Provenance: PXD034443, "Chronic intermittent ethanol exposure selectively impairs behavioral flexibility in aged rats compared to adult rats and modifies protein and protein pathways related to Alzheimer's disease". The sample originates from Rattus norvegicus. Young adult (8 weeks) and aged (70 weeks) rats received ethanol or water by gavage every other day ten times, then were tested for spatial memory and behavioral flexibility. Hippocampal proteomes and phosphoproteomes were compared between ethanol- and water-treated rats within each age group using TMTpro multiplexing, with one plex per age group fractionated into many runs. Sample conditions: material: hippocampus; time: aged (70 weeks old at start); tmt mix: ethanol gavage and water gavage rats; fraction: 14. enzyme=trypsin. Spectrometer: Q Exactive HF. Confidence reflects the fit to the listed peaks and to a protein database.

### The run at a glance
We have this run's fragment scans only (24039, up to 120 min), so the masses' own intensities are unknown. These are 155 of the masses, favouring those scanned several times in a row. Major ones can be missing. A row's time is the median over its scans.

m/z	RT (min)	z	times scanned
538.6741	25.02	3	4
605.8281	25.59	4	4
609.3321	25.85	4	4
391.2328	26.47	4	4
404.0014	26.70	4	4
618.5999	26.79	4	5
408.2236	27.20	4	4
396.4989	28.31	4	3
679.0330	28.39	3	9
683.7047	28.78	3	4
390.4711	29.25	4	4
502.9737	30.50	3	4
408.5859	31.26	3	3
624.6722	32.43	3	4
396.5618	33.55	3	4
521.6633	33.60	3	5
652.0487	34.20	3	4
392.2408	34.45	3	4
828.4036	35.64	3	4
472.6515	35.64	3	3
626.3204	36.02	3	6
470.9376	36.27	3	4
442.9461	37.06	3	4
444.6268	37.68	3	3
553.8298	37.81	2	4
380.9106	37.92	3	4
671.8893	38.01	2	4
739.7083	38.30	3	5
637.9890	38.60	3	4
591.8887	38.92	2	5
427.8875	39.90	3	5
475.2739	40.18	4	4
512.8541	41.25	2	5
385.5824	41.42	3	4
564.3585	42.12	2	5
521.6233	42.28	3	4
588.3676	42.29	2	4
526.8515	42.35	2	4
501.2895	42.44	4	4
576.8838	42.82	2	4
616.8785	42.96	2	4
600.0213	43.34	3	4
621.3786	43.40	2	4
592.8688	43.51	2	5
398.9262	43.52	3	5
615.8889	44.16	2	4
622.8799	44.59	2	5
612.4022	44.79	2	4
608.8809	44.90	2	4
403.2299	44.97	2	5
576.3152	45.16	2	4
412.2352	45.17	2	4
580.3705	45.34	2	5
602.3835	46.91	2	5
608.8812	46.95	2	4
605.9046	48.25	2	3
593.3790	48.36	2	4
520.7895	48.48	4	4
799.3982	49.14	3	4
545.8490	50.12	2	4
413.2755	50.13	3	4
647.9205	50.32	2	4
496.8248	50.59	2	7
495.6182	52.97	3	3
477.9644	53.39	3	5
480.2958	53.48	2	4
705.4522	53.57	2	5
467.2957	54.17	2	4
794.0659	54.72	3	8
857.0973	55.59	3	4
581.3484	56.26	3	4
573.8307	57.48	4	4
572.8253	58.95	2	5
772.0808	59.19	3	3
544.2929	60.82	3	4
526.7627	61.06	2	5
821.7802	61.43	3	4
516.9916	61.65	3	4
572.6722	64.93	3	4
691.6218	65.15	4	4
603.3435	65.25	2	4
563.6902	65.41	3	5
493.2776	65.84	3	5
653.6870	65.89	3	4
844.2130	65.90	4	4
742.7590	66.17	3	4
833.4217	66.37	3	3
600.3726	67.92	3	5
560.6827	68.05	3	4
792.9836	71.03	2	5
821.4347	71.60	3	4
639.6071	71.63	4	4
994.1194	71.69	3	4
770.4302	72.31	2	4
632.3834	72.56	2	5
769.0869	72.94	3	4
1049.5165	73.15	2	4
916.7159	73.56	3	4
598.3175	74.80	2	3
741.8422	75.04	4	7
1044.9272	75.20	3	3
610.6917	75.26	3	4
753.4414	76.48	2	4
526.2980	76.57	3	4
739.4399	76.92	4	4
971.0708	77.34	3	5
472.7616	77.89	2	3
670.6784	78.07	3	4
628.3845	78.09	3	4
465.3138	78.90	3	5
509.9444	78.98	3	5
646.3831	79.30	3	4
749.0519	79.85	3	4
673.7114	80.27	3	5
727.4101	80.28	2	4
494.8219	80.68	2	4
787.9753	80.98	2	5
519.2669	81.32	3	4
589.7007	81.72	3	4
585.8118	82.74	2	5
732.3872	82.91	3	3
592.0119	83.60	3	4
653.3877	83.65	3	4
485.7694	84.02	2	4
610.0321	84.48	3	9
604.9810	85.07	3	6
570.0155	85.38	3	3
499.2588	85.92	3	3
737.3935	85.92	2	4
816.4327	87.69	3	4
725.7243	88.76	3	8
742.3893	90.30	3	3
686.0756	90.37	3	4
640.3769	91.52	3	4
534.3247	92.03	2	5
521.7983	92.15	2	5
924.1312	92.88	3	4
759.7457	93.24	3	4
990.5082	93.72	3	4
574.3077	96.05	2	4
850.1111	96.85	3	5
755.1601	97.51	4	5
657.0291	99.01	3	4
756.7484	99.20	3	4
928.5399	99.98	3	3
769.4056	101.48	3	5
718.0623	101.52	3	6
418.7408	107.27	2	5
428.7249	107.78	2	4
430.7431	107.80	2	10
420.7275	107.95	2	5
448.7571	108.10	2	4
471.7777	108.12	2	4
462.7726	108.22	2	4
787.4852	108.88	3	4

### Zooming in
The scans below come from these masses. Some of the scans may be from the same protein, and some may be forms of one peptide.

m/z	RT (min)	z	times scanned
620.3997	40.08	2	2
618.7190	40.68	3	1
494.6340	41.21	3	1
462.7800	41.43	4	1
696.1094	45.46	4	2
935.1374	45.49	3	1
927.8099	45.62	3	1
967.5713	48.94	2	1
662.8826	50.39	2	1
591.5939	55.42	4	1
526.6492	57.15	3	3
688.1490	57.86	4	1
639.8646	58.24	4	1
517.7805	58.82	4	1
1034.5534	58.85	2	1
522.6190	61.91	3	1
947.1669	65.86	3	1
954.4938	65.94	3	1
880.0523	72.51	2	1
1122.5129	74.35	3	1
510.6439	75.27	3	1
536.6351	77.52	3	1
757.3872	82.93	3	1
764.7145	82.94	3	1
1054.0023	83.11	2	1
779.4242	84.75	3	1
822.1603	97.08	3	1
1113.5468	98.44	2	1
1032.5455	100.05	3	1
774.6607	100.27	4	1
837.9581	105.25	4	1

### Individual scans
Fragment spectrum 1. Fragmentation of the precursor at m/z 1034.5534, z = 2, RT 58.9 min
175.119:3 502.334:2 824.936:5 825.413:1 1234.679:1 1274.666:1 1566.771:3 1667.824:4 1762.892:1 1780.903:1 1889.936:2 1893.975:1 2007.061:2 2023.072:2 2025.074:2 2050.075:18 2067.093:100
Identified fragments:
175.119  y1 +R
502.334  y4 +TIL
1234.679  y10
824.936  y13++ +REE
1274.666  b8
1566.771  b10 +YE
1667.824  b11 +T
1780.903  b12 +I
1893.975  b13 +L
825.413  b11-H2O++
1762.892  b12-H2O
Assignment: [+304.2071]-DREELAQQYETILR
Estimated probability: 99%
Competing matches: none found
Source protein: Synaptic vesicle glycoprotein 2A (Sv2a, Q02563)

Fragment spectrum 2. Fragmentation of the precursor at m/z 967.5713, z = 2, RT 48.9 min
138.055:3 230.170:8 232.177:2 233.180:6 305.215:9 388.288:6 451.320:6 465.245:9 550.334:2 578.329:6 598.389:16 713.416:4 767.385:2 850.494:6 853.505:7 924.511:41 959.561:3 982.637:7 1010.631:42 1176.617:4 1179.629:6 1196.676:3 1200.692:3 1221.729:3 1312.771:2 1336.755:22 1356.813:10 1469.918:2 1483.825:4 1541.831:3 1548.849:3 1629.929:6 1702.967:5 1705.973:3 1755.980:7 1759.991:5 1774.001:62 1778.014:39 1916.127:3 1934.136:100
Identified fragments:
451.320  y1 +K[+304.2071]
598.389  y2 +F
713.416  y3 +D
924.511  y5 +PN
1356.813  y6 +K[+304.2071]
465.245  b1 +[+304.2071]-C[+57.0215]
578.329  b2 +I
1010.631  b3 +K[+304.2071]
1221.729  b5 +PN
1336.755  b6 +D
1483.825  b7 +F
550.334  a2
982.637  a3
1934.136  prec
305.215  cleaved tag
Assignment: [+304.2071]-C[+57.0215]IK[+304.2071]PNDFK[+304.2071]
Estimated probability: 99%
Competing matches: none found
Source protein: Unconventional myosin-Va (Myo5a, Q9QYF3)

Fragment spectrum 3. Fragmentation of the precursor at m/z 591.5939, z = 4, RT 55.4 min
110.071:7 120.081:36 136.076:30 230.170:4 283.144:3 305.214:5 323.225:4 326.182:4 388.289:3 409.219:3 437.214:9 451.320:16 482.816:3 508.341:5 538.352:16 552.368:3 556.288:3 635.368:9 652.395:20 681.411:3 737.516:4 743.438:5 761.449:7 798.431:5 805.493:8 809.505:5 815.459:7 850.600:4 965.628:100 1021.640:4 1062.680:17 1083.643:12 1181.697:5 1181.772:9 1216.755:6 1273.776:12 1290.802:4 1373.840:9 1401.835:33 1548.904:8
Identified fragments:
451.320  y1 +K[+304.2071]
538.352  y2 +S
652.395  y3 +N
815.459  y4 +Y
737.516  b1 +[+304.2071]-K[+304.2071]
850.600  b2 +L
965.628  b3 +D
1062.680  b4 +P
1216.755  b6 +PG
1273.776  b7 +G
1401.835  b8 +Q
1548.904  b9 +F
635.368  y3-NH3
798.431  y4-NH3
1373.840  a8
437.214  int. PPGGQ
120.081  imm F
136.076  imm Y
305.214  cleaved tag
Assignment: [+304.2071]-K[+304.2071]LDPPGGQFYNSK[+304.2071]
Estimated probability: 99%
Competing matches: none found
Source protein: CD2 antigen cytoplasmic tail-binding protein 2 (Cd2bp2, F7FJA7)

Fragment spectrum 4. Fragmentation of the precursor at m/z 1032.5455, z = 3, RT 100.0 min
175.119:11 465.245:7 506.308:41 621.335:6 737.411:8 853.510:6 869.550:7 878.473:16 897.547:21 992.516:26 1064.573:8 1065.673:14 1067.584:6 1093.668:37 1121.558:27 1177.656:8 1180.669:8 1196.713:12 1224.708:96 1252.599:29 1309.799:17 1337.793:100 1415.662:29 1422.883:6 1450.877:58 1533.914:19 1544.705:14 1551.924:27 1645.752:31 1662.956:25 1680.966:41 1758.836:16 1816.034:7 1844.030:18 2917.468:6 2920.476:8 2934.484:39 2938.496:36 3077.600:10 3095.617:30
Identified fragments:
175.119  y1 +R
506.308  y4 +AFL
621.335  y5 +D
878.473  y8 +GSL
992.516  y9 +N
1121.558  y10 +E
1252.599  y11 +M
1415.662  y12 +Y
1544.705  y13 +E
1645.752  y14 +T
1758.836  y15 +I
465.245  b1 +[+304.2071]-C[+57.0215]
897.547  b2 +K[+304.2071]
1093.668  b4 +PV
1224.708  b5 +M
1337.793  b6 +I
1450.877  b7 +I
1551.924  b8 +T
1680.966  b9 +E
1844.030  b10 +Y
1533.914  b8-H2O
1662.956  b9-H2O
869.550  a2
1065.673  a4
1196.713  a5
1309.799  a6
1422.883  a7
1816.034  a10
3095.617  prec
Assignment: [+304.2071]-C[+57.0215]K[+304.2071]PVMIITEYMENGSLDAFLR
Estimated probability: 99%
Competing matches: none found
Source protein: receptor protein-tyrosine kinase (Epha4, D3ZZK3)

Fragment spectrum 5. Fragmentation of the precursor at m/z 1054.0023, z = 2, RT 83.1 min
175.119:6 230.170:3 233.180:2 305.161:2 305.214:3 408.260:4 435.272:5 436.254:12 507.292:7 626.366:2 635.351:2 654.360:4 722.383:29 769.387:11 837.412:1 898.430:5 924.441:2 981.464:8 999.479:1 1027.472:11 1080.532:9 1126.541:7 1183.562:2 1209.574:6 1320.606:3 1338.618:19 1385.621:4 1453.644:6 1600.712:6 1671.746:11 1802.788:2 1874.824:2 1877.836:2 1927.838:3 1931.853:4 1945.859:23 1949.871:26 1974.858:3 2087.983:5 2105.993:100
Identified fragments:
175.119  y1 +R
435.272  y3 +LF
635.351  y5 +AE
722.383  y6 +S
837.412  y7 +D
924.441  y8 +S
981.464  y9 +G
1080.532  y10 +V
1209.574  y11 +E
1338.618  y12 +E
1453.644  y13 +D
1600.712  y14 +F
1671.746  y15 +A
436.254  b1 +[+304.2071]-M
507.292  b2 +A
654.360  b3 +F
769.387  b4 +D
898.430  b5 +E
1027.472  b6 +E
1126.541  b7 +V
1183.562  b8 +G
1385.621  b10 +SD
305.161  y2-NH3
1320.606  y12-H2O
408.260  a1
626.366  a3
999.479  a6
305.214  cleaved tag
Assignment: [+304.2071]-MAFDEEVGSDSAELFR
Estimated probability: 99%
Competing matches: none found
Source protein: SET binding factor 1 (Sbf1, M0RAP5)

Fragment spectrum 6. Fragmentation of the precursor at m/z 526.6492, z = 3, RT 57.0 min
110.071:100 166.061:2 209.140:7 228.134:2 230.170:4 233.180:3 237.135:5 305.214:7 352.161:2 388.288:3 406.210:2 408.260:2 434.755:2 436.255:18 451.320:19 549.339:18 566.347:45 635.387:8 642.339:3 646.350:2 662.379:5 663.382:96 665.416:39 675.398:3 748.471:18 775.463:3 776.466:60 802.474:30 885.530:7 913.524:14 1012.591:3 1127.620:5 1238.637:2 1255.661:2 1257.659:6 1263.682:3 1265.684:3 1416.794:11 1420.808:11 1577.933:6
Identified fragments:
451.320  y1 +K[+304.2071]
566.347  y2 +D
665.416  y3 +V
802.474  y4 +H
436.255  b1 +[+304.2071]-M
549.339  b2 +L
663.382  b3 +N
776.466  b4 +I
913.524  b5 +H
1012.591  b6 +V
1127.620  b7 +D
646.350  b3-NH3
408.260  a1
635.387  a3
748.471  a4
885.530  a5
1577.933  prec
209.140  int. HV-CO
228.134  int. LN
237.135  int. HV
352.161  int. HVD
110.071  imm H
305.214  cleaved tag
Assignment: [+304.2071]-MLNIHVDK[+304.2071]
Estimated probability: 99%
Competing matches: none found
Source protein: WD repeat domain 47 (Wdr47, G3V9M3)

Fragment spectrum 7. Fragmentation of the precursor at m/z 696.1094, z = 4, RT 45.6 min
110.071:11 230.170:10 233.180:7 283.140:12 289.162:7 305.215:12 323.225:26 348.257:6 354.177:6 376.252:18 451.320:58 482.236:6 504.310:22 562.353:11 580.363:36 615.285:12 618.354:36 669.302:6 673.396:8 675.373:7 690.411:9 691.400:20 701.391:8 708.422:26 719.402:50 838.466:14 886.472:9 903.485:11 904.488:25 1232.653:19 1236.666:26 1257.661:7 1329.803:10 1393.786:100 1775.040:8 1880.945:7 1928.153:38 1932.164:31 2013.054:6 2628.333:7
Identified fragments:
451.320  y1 +K[+304.2071]
580.363  y2 +E
708.422  y3 +Q
376.252  b1 +[+304.2071]-A
504.310  b2 +Q
618.354  b3 +N
719.402  b4 +T
903.485  b6 +PS
562.353  y2-H2O
690.411  y3-H2O
691.400  y3-NH3
701.391  b4-H2O
348.257  a1
283.140  int. PGQ
354.177  int. PGQA
482.236  int. PGQAQ
305.215  cleaved tag
Assignment: [+304.2071]-AQNTPSPGQAQADSSSLEQEK[+304.2071]
Estimated probability: 90%
Competing matches: none found
Source protein: SET binding factor 1 (Sbf1, M0RAP5)

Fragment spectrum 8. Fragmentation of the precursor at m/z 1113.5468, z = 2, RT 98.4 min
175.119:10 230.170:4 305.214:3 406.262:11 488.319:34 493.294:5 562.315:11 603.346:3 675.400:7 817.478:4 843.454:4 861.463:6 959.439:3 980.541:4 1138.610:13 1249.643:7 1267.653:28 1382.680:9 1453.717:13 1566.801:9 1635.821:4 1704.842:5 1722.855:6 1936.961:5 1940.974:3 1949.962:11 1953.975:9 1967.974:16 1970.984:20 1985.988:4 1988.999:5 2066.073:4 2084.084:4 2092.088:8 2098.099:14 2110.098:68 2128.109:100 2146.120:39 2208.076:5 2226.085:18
Identified fragments: nothing assigned
Assignment: unassigned

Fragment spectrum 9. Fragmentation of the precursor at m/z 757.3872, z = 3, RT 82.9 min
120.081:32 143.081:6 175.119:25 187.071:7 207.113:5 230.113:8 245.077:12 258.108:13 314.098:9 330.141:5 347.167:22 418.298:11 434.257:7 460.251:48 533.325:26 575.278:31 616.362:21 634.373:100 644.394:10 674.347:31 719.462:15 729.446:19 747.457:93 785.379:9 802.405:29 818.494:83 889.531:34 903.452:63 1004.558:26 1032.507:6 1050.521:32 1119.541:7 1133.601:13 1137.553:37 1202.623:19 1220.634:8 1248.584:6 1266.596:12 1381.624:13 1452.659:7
Identified fragments:
175.119  y1 +R
347.167  y3 +GD
460.251  y4 +I
575.278  y5 +D
674.347  y6 +V
802.405  y7 +Q
903.452  y8 +T
1050.521  y9 +F
1137.553  y10 +S
1266.596  y11 +E
1381.624  y12 +D
1452.659  y13 +A
418.298  b1 +[+304.2071]-I
533.325  b2 +D
634.373  b3 +T
747.457  b4 +I
818.494  b5 +A
889.531  b6 +A
1004.558  b7 +D
1133.601  b8 +E
1220.634  b9 +S
330.141  y3-NH3
785.379  y7-NH3
1032.507  y9-H2O
1119.541  y10-H2O
1248.584  y11-H2O
616.362  b3-H2O
729.446  b4-H2O
1202.623  b9-H2O
719.462  a4
143.081  int. AA
187.071  int. AD
230.113  int. TQ
245.077  int. DE
258.108  int. AAD
120.081  imm F
Assignment: [+304.2071]-IDTIAADESFTQVDIGDR
Estimated probability: 99%
Competing matches: none found
Source protein: receptor protein-tyrosine kinase (Epha4, D3ZZK3)

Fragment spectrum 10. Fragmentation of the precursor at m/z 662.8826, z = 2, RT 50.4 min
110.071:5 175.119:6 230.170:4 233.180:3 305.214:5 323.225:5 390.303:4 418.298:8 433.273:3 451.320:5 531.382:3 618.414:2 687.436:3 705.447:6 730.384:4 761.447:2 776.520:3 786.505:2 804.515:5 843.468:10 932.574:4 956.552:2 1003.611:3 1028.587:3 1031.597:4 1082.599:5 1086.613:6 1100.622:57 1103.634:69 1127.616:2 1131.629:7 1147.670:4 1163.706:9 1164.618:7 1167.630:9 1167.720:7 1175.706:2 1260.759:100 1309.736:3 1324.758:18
Identified fragments:
175.119  y1 +R
418.298  b1 +[+304.2071]-I
531.382  b2 +L
618.414  b3 +S
705.447  b4 +S
804.515  b5 +V
932.574  b6 +Q
1003.611  b7 +A
730.384  y7-CH4SO
843.468  y8-CH4SO
687.436  b4-H2O
786.505  b5-H2O
390.303  a1
776.520  a5
1324.758  prec
305.214  cleaved tag
Assignment: [+304.2071]-ILSSVQAM[+15.9949]R
Estimated probability: 90%
Competing matches: none found
Source protein: receptor protein-tyrosine kinase (Epha4, D3ZZK3)

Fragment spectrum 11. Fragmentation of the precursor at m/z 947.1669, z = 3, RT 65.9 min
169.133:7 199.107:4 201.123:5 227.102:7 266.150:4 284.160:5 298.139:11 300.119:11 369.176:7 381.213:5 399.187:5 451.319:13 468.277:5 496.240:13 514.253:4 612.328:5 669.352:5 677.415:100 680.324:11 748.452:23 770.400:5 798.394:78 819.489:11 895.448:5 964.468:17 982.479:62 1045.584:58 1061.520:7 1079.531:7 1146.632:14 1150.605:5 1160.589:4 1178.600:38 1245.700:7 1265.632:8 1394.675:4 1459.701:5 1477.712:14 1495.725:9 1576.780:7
Identified fragments:
451.319  y1 +K[+304.2071]
677.415  y3 +PE
748.452  y4 +A
819.489  y5 +A
1045.584  y7 +PE
1146.632  y8 +T
1245.700  y9 +V
468.277  b1 +[+304.2071]-Y
612.328  b3 +GS
669.352  b4 +G
798.394  b5 +E
895.448  b6 +P
982.479  b7 +S
1079.531  b8 +P
1178.600  b9 +V
1265.632  b10 +S
1394.675  b11 +E
1495.725  b12 +T
964.468  b7-H2O
1061.520  b8-H2O
1160.589  b9-H2O
1477.712  b12-H2O
1576.780  b13-H2O
770.400  a5
1150.605  a9
199.107  int. TP
201.123  int. TV
227.102  int. EP
266.150  int. SPV-H2O
284.160  int. SPV
298.139  int. PEA
369.176  int. PEAA
381.213  int. PSPV
399.187  int. TPEA
514.253  int. PVSET
Assignment: [+304.2071]-YGSGEPSPVSETVVTPEAAPEK[+304.2071]
Estimated probability: 99%
Competing matches: none found
Source protein: Neural cell adhesion molecule L1 (L1cam, A0A8I6AMQ8)

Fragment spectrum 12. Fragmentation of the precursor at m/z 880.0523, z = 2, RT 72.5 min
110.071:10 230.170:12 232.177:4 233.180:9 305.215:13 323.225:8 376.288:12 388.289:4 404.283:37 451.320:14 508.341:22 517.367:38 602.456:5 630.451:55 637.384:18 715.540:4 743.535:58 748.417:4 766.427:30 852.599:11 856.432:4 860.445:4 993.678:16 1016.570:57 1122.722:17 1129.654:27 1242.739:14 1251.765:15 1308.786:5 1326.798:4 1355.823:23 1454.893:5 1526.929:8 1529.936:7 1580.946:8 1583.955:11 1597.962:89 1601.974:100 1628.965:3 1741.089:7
Identified fragments:
451.320  y1 +K[+304.2071]
508.341  y2 +G
637.384  y3 +E
766.427  y4 +E
1016.570  y6 +HL
1129.654  y7 +L
1242.739  y8 +L
1355.823  y9 +L
404.283  b1 +[+304.2071]-V
517.367  b2 +L
630.451  b3 +L
743.535  b4 +L
993.678  b6 +HL
1122.722  b7 +E
1251.765  b8 +E
1308.786  b9 +G
748.417  y4-H2O
376.288  a1
602.456  a3
715.540  a4
110.071  imm H
305.215  cleaved tag
Assignment: [+304.2071]-VLLLHLEEGK[+304.2071]
Estimated probability: 99%
Competing matches: none found
Source protein: Unconventional myosin-Va (Myo5a, Q9QYF3)

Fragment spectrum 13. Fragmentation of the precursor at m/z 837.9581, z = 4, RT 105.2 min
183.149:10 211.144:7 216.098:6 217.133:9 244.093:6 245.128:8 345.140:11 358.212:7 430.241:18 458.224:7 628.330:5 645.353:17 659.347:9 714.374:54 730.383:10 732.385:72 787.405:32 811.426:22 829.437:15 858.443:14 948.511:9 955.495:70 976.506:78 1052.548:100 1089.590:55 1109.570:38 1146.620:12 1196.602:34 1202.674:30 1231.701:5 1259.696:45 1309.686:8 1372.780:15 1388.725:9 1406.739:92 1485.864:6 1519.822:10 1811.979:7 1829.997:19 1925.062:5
Identified fragments:
430.241  y4
659.347  y6 +TQ
730.383  y7 +A
787.405  y8 +G
858.443  y9 +A
955.495  y10 +P
1052.548  y11 +P
1109.570  y12 +G
1196.602  y13 +S
1309.686  y14 +L
1406.739  y15 +P
1519.822  y16 +L
645.353  b4
732.385  b5 +S
829.437  b6 +P
976.506  b7 +F
1089.590  b8 +L
1202.674  b9 +L
1259.696  b10 +G
1372.780  b11 +L
1485.864  b12 +L
1829.997  b15 +TNE
1388.725  y15-H2O
714.374  b5-H2O
811.426  b6-H2O
1811.979  b15-H2O
1925.062  b16-H2O
948.511  a7
1231.701  a10
183.149  int. LP-CO
211.144  int. LP
216.098  int. TN
217.133  int. PF-CO
244.093  int. NE
245.128  int. PF
345.140  int. TNE
358.212  int. PFL
458.224  int. LTNE
Assignment: [+304.2071]-GPDASPFLLGLLTNELPLSGPPAGATQPSAR
Estimated probability: 99%
Competing matches: none found
Source protein: Iron-sulfur cluster assembly factor IBA57, mitochondrial (Iba57, D4ADG2)

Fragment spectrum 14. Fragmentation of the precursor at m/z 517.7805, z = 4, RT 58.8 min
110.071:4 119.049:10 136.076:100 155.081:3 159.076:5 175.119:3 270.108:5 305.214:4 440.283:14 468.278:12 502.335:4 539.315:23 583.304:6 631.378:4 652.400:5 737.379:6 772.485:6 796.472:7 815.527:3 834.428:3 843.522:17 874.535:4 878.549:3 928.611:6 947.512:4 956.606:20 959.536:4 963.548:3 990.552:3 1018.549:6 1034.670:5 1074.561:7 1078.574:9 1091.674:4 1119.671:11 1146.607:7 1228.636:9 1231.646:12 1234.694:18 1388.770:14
Identified fragments:
175.119  y1 +R
502.335  y4 +TIL
631.378  y5 +E
834.428  b4
947.512  b5 +L
1018.549  b6 +A
1146.607  b7 +Q
990.552  a6
136.076  imm Y
305.214  cleaved tag
Assignment: [+304.2071]-DREELAQQYETILR
Estimated probability: 99%
Competing matches: none found
Source protein: Synaptic vesicle glycoprotein 2A (Sv2a, Q02563)

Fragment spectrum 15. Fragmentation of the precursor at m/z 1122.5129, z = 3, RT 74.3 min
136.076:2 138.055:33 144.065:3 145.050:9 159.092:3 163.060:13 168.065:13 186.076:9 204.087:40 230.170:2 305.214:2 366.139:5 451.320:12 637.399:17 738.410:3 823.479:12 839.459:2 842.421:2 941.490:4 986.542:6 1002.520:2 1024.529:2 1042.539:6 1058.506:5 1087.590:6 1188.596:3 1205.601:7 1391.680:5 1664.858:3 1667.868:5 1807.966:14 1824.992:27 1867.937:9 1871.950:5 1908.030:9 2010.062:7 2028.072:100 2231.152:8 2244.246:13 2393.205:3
Identified fragments:
451.320  y1 +K[+304.2071]
637.399  y2 +W
823.479  y3 +W
986.542  y4 +Y
1087.590  y5 +T
738.410  b4
839.459  b5 +T
1002.520  b6 +Y
1188.596  b7 +W
138.055  HexNAc fragment
144.065  HexNAc fragment
168.065  HexNAc-2H2O
186.076  HexNAc-H2O
204.087  HexNAc
366.139  HexHexNAc
1824.992  Y0
2028.072  Y1
2231.152  Y2
2393.205  Y3
136.076  imm Y
159.092  imm W
305.214  cleaved tag
Assignment: [+304.2071]-GYN[+1540.5285]VTYWWK[+304.2071]
Estimated probability: 90%
Competing matches: none found
Source protein: Neural cell adhesion molecule L1 (L1cam, A0A8I6AMQ8)

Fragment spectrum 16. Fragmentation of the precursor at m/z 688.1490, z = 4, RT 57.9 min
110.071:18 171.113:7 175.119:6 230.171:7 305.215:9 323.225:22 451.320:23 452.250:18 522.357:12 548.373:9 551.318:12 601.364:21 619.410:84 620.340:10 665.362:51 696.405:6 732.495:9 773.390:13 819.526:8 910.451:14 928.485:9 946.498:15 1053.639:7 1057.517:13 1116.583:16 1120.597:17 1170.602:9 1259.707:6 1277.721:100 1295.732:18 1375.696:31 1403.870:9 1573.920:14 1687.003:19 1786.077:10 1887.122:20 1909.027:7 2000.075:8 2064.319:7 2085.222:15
Identified fragments: nothing assigned
Assignment: no peptide assigned

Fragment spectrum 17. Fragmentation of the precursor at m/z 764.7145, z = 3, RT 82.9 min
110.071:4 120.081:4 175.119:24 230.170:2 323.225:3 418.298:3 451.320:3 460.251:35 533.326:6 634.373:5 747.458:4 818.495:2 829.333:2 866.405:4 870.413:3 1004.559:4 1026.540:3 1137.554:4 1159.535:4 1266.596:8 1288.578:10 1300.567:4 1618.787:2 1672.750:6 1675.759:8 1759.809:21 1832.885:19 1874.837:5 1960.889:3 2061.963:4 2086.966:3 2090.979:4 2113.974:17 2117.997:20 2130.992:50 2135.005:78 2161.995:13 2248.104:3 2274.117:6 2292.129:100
Relative to scan 9, this peptide measures about 21.98 Da heavier. The peaks in common include that scan's b2, b3, b4, b5, b7, y1, y4 and y10. Shifted by that mass: that scan's y11 to 1288.578.
Identified fragments:
175.119  y1 +R
460.251  y4 +IGD
1137.554  y10
1288.578  y11 +E[+21.9819]
1759.809  y16
1874.837  y17 +D
418.298  b1 +[+304.2071]-I
533.326  b2 +D
634.373  b3 +T
747.458  b4 +I
818.495  b5 +A
1004.559  b7 +AD
1618.787  b12
1832.885  b14 +VD
2292.129  prec
120.081  imm F
Assignment: [+304.2071]-IDTIAADESFTQVDIGDR and a sodium ion in place of a proton (+21.982 Da), position not fixed by the fragments
Estimated probability: 90%
Competing matches: none found
Source protein: receptor protein-tyrosine kinase (Epha4, D3ZZK3)

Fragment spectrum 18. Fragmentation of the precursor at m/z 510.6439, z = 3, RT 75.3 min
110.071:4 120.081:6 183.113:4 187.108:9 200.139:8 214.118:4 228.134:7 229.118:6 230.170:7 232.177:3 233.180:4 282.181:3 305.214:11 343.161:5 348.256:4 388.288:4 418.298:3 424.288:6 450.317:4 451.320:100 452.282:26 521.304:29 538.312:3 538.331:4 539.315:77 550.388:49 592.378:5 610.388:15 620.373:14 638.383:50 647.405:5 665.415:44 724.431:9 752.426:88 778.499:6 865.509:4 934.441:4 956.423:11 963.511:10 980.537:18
Identified fragments:
451.320  y1 +K[+304.2071]
550.388  y2 +V
665.415  y3 +D
778.499  y4 +L
452.282  b1 +[+304.2071]-F
539.315  b2 +S
638.383  b3 +V
752.426  b4 +N
865.509  b5 +L
980.537  b6 +D
647.405  y3-H2O
521.304  b2-H2O
620.373  b3-H2O
963.511  b6-NH3
424.288  a1
610.388  a3
724.431  a4
187.108  int. SV
200.139  int. NL-CO
214.118  int. VN
228.134  int. NL
229.118  int. LD
343.161  int. NLD
120.081  imm F
305.214  cleaved tag
Assignment: [+304.2071]-FSVNLDVK[+304.2071]
Estimated probability: 99%
Competing matches: none found
Source protein: Alpha-crystallin B chain (Cryab, P23928)

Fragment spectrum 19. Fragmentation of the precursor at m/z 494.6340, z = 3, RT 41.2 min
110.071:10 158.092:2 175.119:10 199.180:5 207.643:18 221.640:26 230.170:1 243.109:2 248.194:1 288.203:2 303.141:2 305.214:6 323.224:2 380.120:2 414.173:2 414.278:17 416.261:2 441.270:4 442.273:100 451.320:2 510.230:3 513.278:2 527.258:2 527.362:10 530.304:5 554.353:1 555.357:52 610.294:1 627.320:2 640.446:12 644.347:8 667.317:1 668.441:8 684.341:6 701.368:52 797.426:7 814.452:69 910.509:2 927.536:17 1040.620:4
Identified fragments:
175.119  y1 +R
288.203  y2 +I
416.261  y3 +Q
530.304  y4 +N
644.347  y5 +N
701.368  y6 +G
814.452  y7 +L
927.536  y8 +I
1040.620  y9 +L
442.273  b1 +[+304.2071]-H
221.640  b1++
555.357  b2 +L
668.441  b3 +I
158.092  y1-NH3
513.278  y4-NH3
627.320  y5-NH3
684.341  y6-NH3
797.426  y7-NH3
910.509  y8-NH3
414.278  a1
527.362  a2
640.446  a3
243.109  int. NQ
414.173  int. GNNQ
110.071  imm H
305.214  cleaved tag
Assignment: [+304.2071]-HLILGNNQIR
Estimated probability: 99%
Competing matches: none found
Source protein: Leucine-rich repeat and fibronectin type III domain-containing protein 1 (Lrfn1, P0C7J6)

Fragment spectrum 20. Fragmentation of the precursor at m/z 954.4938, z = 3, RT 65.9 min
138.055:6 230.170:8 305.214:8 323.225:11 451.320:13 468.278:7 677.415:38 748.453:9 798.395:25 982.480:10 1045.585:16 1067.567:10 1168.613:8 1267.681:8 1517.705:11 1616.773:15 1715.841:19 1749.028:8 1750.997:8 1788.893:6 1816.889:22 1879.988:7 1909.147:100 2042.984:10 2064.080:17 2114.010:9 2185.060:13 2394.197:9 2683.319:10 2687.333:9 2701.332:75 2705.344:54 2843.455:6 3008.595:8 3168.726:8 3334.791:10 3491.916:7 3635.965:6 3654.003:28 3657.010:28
Relative to scan 11, the neutral mass is about 21.98 Da heavier. Recurring here: that scan's b1, b5, b7, y1, y3, y4 and y7. Shifted by that mass: scan 11's b12 to 1517.705.
Identified fragments:
451.320  y1 +K[+304.2071]
677.415  y3 +PE
748.453  y4 +A
1045.585  y7 +PEA
1879.988  y15
2064.080  y17 +PS
2394.197  y21
468.278  b1 +[+304.2071]-Y
798.395  b5
982.480  b7 +PS
1517.705  b12
1616.773  b13 +V
1715.841  b14 +V
1816.889  b15 +T
2042.984  b17 +PE
2114.010  b18 +A
2185.060  b19 +A
1788.893  a15
305.214  cleaved tag
Assignment: [+304.2071]-YGSGEPSPVSETVVTPEAAPEK[+304.2071] + a sodium ion in place of a proton (+21.982 Da) (site open)
Estimated probability: 90%
Competing matches: none found
Source protein: Neural cell adhesion molecule L1 (L1cam, A0A8I6AMQ8)

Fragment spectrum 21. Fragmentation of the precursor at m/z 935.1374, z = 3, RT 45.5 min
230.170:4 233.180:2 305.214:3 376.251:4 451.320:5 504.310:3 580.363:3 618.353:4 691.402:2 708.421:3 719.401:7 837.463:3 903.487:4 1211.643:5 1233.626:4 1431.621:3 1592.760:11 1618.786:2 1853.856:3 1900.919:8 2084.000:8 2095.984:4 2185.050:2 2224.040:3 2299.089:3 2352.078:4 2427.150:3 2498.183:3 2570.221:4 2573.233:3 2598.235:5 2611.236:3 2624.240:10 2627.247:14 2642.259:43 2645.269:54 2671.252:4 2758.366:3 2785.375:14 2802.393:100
Relative to scan 7, the neutral mass is about 21.98 Da heavier. Shared peaks include that scan's b1, b2, b3, b4, b6, y1, y2 and y3.
Identified fragments:
451.320  y1 +K[+304.2071]
580.363  y2 +E
708.421  y3 +Q
837.463  y4 +E
1211.643  y8
1618.786  y12
1900.919  y15 +PGQ
376.251  b1 +[+304.2071]-A
504.310  b2 +Q
618.353  b3 +N
719.401  b4 +T
903.487  b6 +PS
1592.760  b13
1853.856  b16 +SSS
2095.984  b18 +LE
2224.040  b19 +Q
691.402  a4
305.214  cleaved tag
Assignment: [+304.2071]-AQNTPSPGQAQADSSSLEQEK[+304.2071] + a sodium ion in place of a proton (+21.982 Da) (site open)
Estimated probability: 90%
Competing matches: none found
Source protein: SET binding factor 1 (Sbf1, M0RAP5)

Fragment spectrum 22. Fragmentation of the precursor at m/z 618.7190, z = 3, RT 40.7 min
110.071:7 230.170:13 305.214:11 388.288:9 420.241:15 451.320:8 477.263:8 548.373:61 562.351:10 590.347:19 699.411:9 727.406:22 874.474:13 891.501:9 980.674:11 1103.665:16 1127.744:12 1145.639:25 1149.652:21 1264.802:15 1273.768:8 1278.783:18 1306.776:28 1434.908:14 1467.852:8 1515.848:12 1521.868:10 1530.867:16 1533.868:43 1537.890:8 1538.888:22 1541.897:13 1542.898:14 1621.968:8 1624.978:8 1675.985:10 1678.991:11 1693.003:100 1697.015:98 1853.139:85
Identified fragments:
451.320  y1 +K[+304.2071]
548.373  y2 +P
980.674  y3 +K[+304.2071]
1127.744  y4 +F
1264.802  y5 +H
1434.908  y7 +GI
420.241  b1 +[+304.2071]-D
477.263  b2 +G
590.347  b3 +I
727.406  b4 +H
874.474  b5 +F
1306.776  b6 +K[+304.2071]
562.351  a3
699.411  a4
1278.783  a6
110.071  imm H
305.214  cleaved tag
Assignment: [+304.2071]-DGIHFK[+304.2071]PK[+304.2071]
Estimated probability: 99%
Competing matches: none found
Source protein: Neural cell adhesion molecule L1 (L1cam, A0A8I6AMQ8)

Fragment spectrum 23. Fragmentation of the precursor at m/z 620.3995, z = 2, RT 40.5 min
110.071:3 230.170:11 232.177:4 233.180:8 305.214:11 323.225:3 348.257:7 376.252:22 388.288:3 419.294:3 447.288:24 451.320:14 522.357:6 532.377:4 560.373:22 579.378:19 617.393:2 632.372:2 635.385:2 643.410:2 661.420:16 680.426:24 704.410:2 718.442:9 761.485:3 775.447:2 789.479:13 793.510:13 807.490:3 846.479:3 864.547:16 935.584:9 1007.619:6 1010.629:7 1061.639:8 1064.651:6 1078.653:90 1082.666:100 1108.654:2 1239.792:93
Identified fragments:
451.320  y1 +K[+304.2071]
522.357  y2 +A
579.378  y3 +G
680.426  y4 +T
793.510  y5 +L
864.547  y6 +A
376.252  b1 +[+304.2071]-A
447.288  b2 +A
560.373  b3 +L
661.420  b4 +T
718.442  b5 +G
789.479  b6 +A
643.410  b4-H2O
348.257  a1
419.294  a2
532.377  a3
761.485  a6
1239.792  prec
305.214  cleaved tag
Assignment: [+304.2071]-AALTGAK[+304.2071]
Estimated probability: 99%
Competing matches: none found
Source protein: Rho GTPase-activating protein 39 (Arhgap39, A6HSD4)

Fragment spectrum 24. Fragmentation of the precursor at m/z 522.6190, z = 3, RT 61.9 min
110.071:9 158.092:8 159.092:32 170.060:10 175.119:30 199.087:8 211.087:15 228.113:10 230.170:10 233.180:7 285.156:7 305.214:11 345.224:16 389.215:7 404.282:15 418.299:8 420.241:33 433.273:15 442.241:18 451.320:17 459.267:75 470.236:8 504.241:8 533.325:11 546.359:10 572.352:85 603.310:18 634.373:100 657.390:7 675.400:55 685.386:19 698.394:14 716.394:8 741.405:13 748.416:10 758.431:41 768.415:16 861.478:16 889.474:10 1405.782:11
Identified fragments:
175.119  y1 +R
389.215  y3 +VD
504.241  y4 +D
603.310  y5 +V
716.394  y6 +I
433.273  b2 +[+304.2071]-GA
546.359  b3 +I
748.416  b5 +SD
158.092  y1-NH3
305.214  cleaved tag
Assignment: [+304.2071]-GAISDTIVDVDR via the M+1 peak
Estimated probability: 90%
Competing matches: none found
Source protein: Dehydrogenase/reductase SDR family member 7B (Dhrs7b, Q5RJY4)

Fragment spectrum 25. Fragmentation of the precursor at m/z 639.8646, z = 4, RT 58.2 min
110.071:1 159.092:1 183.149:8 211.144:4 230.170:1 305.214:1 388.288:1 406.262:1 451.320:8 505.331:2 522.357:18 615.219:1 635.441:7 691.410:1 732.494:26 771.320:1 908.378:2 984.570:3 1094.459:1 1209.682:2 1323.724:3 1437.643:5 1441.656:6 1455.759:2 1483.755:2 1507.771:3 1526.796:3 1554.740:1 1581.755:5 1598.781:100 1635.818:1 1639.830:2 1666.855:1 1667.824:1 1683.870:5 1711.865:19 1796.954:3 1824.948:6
Identified fragments:
451.320  y1 +K[+304.2071]
522.357  y2 +A
635.441  y3 +L
732.494  y4 +P
406.262  b1 +[+304.2071]-T
505.331  b2 +V
691.410  b3 +W
984.570  b5 +HR
1209.682  b7 +PQ
1323.724  b8 +N
1483.755  b9 +C[+57.0215]
1598.781  b10 +D
1711.865  b11 +I
1824.948  b12 +I
1581.755  b10-NH3
1455.759  a9
1683.870  a11
1796.954  a12
183.149  int. IP-CO
211.144  int. IP
615.219  int. PQNC[+57.0215]D
110.071  imm H
159.092  imm W
305.214  cleaved tag
Assignment: [+304.2071]-TVWHRPQNC[+57.0215]DIIPLAK[+304.2071]
Estimated probability: 99%
Competing matches: none found
Source protein: Rho GTPase-activating protein 39 (Arhgap39, A6HSD4)

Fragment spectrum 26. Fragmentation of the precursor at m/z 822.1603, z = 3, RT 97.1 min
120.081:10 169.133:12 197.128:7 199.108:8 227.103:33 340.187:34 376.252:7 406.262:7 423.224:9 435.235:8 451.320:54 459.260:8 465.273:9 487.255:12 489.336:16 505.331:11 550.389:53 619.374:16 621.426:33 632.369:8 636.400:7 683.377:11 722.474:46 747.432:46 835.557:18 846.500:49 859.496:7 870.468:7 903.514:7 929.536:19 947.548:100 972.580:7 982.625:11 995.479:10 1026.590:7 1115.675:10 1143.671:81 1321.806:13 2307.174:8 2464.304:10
Identified fragments:
451.320  y1 +K[+304.2071]
550.389  y2 +V
621.426  y3 +A
722.474  y4 +T
835.557  y5 +L
982.625  y6 +F
1321.806  y9 +PEL
406.262  b1 +[+304.2071]-T
505.331  b2 +V
619.374  b3 +N
747.432  b4 +Q
846.500  b5 +V
947.548  b6 +T
1143.671  b8 +PV
929.536  b6-H2O
1026.590  b7-H2O
1115.675  a8
169.133  int. PV-CO
197.128  int. PV
199.108  int. TP
227.103  int. PE
340.187  int. PEL
423.224  int. PVPE
487.255  int. PELF
683.377  int. PVPELF
120.081  imm F
Assignment: [+304.2071]-TVNQVTPVPELFLTAVK[+304.2071]
Estimated probability: 99%
Competing matches: none found
Source protein: Presequence protease, mitochondrial (Pitrm1, A0A0G2K6D5)

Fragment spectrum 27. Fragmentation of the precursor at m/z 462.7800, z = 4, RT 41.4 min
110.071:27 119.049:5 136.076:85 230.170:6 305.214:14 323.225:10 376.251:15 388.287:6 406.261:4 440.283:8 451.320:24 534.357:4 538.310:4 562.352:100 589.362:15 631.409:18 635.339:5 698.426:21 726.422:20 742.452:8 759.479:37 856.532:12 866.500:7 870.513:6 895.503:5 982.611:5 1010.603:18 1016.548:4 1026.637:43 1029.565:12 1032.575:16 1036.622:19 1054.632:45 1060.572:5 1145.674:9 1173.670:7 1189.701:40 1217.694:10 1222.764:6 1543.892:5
Identified fragments:
451.320  y1 +K[+304.2071]
534.357  y2 +T[-18.0106]
631.409  y3 +P
376.251  b1 +[+304.2071]-A
759.479  b4 +LNR
856.532  b5 +P
1054.632  b7 +PT
1217.694  b8 +Y
742.452  b4-NH3
1036.622  b7-H2O
1026.637  a7
1189.701  a8
136.076  imm Y
305.214  cleaved tag
Assignment: [+304.2071]-ALNRPPTYPT[-18.0106]K[+304.2071]
Estimated probability: 90%
Competing matches: none found
Source protein: Eukaryotic translation initiation factor 5 (Eif5, Q07205)

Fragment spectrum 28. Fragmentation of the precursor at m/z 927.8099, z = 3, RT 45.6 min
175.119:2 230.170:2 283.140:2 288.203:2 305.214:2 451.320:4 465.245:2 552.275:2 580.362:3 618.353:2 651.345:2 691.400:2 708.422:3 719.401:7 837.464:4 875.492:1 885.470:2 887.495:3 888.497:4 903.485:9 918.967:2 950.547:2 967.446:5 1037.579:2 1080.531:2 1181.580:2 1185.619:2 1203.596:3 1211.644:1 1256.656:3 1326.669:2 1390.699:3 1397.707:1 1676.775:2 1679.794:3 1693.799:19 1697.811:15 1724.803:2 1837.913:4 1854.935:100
The same neutral mass as scan 7, at another charge and at about the same time. Shared peaks include scan 7's b3, b4, b6, y1, y2 and y3.
Identified fragments:
451.320  y1 +K[+304.2071]
580.362  y2 +E
708.422  y3 +Q
837.464  y4 +E
950.547  y5 +L
1037.579  y6 +S
1211.644  y8 +SS
1326.669  y9 +D
1397.707  y10 +A
1203.596  y20++
618.353  b3 +[+304.2071]-AQN
719.401  b4 +T
903.485  b6 +PS
1185.619  b9 +PGQ
1256.656  b10 +A
691.400  y3-NH3
885.470  b6-H2O
875.492  a6
283.140  int. PGQ
305.214  cleaved tag
Assignment: [+304.2071]-AQNTPSPGQAQADSSSLEQEK[+304.2071]
Estimated probability: 99%
Competing matches: none found
Source protein: SET binding factor 1 (Sbf1, M0RAP5)

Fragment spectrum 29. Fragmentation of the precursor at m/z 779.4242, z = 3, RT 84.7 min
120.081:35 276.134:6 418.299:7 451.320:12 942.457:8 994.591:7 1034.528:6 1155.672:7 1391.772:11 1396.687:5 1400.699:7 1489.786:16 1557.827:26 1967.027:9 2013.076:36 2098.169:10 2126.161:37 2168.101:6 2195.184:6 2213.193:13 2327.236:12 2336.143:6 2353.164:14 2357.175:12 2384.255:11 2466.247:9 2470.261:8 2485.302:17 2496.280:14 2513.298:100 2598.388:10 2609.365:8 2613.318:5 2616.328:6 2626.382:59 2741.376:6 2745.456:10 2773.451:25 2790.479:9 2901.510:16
Identified fragments:
451.320  y1 +K[+304.2071]
1155.672  y7
1034.528  b6
120.081  imm F
Assignment: [+304.2071]-FFTYGNFPLEDHLK[+304.2071]
Estimated probability: 60%
Competing matches: none found
Source protein: Presequence protease, mitochondrial (Pitrm1, A0A0G2K6D5), if the peptide is right

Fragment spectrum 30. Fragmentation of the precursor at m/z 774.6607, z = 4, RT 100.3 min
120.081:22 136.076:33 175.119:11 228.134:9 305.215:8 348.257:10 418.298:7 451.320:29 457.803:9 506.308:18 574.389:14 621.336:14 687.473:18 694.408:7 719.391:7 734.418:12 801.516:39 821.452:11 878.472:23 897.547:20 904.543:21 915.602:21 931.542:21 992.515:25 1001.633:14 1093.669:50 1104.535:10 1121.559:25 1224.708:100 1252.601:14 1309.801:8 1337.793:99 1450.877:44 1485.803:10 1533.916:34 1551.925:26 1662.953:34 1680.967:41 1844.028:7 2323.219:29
The same neutral mass as scan 4, in a different charge state and at about the same time. The peaks in common include scan 4's b10, y1, y4, y5, y8, y9, y10 and y11.
Identified fragments:
175.119  y1 +R
506.308  y4 +AFL
621.336  y5 +D
734.418  y6 +L
821.452  y7 +S
878.472  y8 +G
992.515  y9 +N
1121.559  y10 +E
1252.601  y11 +M
897.547  b2 +[+304.2071]-C[+57.0215]K[+304.2071]
1093.669  b4 +PV
1224.708  b5 +M
1337.793  b6 +I
1450.877  b7 +I
1551.925  b8 +T
1680.967  b9 +E
1844.028  b10 +Y
1104.535  y10-NH3
1533.916  b8-H2O
1662.953  b9-H2O
1309.801  a6
120.081  imm F
136.076  imm Y
305.215  cleaved tag
Assignment: [+304.2071]-C[+57.0215]K[+304.2071]PVMIITEYMENGSLDAFLR
Estimated probability: 99%
Competing matches: none found
Source protein: receptor protein-tyrosine kinase (Epha4, D3ZZK3)

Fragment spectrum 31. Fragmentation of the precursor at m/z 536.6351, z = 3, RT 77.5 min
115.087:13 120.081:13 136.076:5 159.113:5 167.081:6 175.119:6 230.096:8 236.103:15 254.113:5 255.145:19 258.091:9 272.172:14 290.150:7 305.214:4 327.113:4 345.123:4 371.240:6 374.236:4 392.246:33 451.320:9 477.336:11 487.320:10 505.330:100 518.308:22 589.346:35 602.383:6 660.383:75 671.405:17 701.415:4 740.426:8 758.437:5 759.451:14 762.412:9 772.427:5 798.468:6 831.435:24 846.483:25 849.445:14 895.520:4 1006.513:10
Identified fragments:
175.119  y1 +R
272.172  y2 +P
371.240  y3 +V
518.308  y4 +F
589.346  y5 +A
660.383  y6 +A
759.451  y7 +V
846.483  y8 +S
1006.513  y9 +C[+57.0215]
392.246  b1 +[+304.2071]-S
505.330  b2 +I
602.383  b3 +P
762.412  b4 +C[+57.0215]
849.445  b5 +S
255.145  y2-NH3
487.320  b2-H2O
831.435  b5-H2O
477.336  a2
230.096  int. PC[+57.0215]-CO
258.091  int. PC[+57.0215]
290.150  int. AAF
327.113  int. PC[+57.0215]S-H2O
345.123  int. PC[+57.0215]S
120.081  imm F
305.214  cleaved tag
Assignment: [+304.2071]-SIPC[+57.0215]SVAAFVPR
Estimated probability: 99%
Competing matches: none found
Source protein: 3-oxoacyl-[acyl-carrier-protein] synthase, mitochondrial (Oxsm, G3V6R7)

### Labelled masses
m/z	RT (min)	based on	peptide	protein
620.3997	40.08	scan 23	[+304.2071]-AALTGAK[+304.2071]	Arhgap39
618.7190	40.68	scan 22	[+304.2071]-DGIHFK[+304.2071]PK[+304.2071]	L1cam
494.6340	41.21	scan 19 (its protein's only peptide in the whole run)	[+304.2071]-HLILGNNQIR	Lrfn1 (rests on one peptide)
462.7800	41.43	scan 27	[+304.2071]-ALNRPPTYPT[-18.0106]K[+304.2071]	Eif5
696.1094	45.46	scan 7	[+304.2071]-AQNTPSPGQAQADSSSLEQEK[+304.2071]	Sbf1
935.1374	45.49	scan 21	[+304.2071]-AQNTPSPGQAQADSSSLEQEK[+304.2071] plus a sodium ion in place of a proton (+21.982 Da), site not determined	Sbf1
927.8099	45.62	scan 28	[+304.2071]-AQNTPSPGQAQADSSSLEQEK[+304.2071]	Sbf1
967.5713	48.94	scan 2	[+304.2071]-C[+57.0215]IK[+304.2071]PNDFK[+304.2071]	Myo5a
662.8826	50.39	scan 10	[+304.2071]-ILSSVQAM[+15.9949]R	Epha4
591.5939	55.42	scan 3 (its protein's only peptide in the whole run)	[+304.2071]-K[+304.2071]LDPPGGQFYNSK[+304.2071]	Cd2bp2 (rests on one peptide)
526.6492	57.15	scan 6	[+304.2071]-MLNIHVDK[+304.2071]	Wdr47
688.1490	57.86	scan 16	no label	-
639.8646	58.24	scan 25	[+304.2071]-TVWHRPQNC[+57.0215]DIIPLAK[+304.2071]	Arhgap39
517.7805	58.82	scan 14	[+304.2071]-DREELAQQYETILR	Sv2a
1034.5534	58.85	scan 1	[+304.2071]-DREELAQQYETILR	Sv2a
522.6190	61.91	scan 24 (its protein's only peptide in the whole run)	[+304.2071]-GAISDTIVDVDR via the M+1 peak	Dhrs7b (rests on one peptide)
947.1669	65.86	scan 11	[+304.2071]-YGSGEPSPVSETVVTPEAAPEK[+304.2071]	L1cam
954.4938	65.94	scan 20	[+304.2071]-YGSGEPSPVSETVVTPEAAPEK[+304.2071] with a sodium ion in place of a proton (+21.982 Da) (unlocalised)	L1cam
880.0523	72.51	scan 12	[+304.2071]-VLLLHLEEGK[+304.2071]	Myo5a
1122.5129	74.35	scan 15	[+304.2071]-GYN[+1540.5285]VTYWWK[+304.2071]	L1cam
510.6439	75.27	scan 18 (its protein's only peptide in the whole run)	[+304.2071]-FSVNLDVK[+304.2071]	Cryab (rests on one peptide)
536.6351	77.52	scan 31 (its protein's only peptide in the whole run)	[+304.2071]-SIPC[+57.0215]SVAAFVPR	Oxsm (rests on one peptide)
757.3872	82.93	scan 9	[+304.2071]-IDTIAADESFTQVDIGDR	Epha4
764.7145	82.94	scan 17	[+304.2071]-IDTIAADESFTQVDIGDR + a sodium ion in place of a proton (+21.982 Da) (site open)	Epha4
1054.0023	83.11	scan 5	[+304.2071]-MAFDEEVGSDSAELFR	Sbf1
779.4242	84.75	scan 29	[+304.2071]-FFTYGNFPLEDHLK[+304.2071] (uncertain)	Pitrm1, if the peptide is right
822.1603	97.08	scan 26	[+304.2071]-TVNQVTPVPELFLTAVK[+304.2071]	Pitrm1
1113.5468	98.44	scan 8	no label	-
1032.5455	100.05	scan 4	[+304.2071]-C[+57.0215]K[+304.2071]PVMIITEYMENGSLDAFLR	Epha4
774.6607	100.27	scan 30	[+304.2071]-C[+57.0215]K[+304.2071]PVMIITEYMENGSLDAFLR	Epha4
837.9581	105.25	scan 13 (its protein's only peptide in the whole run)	[+304.2071]-GPDASPFLLGLLTNELPLSGPPAGATQPSAR	Iba57 (rests on one peptide)

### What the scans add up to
- Scans 2 and 12: 2 peptides of Unconventional myosin-Va (Myo5a, Q9QYF3). These scans cover residues 37-46 and 660-667 of its 1828 residues.
- Scans 4, 9, 10, 17 and 30: 3 peptides of receptor protein-tyrosine kinase (Epha4, D3ZZK3). These scans cover residues 145-162, 692-712 and 965-973 of its 986 residues.
- Scans 5, 7, 21 and 28: 2 peptides of SET binding factor 1 (Sbf1, M0RAP5). These scans cover residues 993-1008 and 1223-1243 of its 1893 residues.
- Scans 11, 15, 20 and 22: 3 peptides of Neural cell adhesion molecule L1 (L1cam, A0A8I6AMQ8). These scans cover residues 67-74, 689-710 and 841-849 of its 1250 residues.
- Scans 23 and 25: 2 peptides of Rho GTPase-activating protein 39 (Arhgap39, A6HSD4). These scans cover residues 92-107 and 884-890 of its 1203 residues.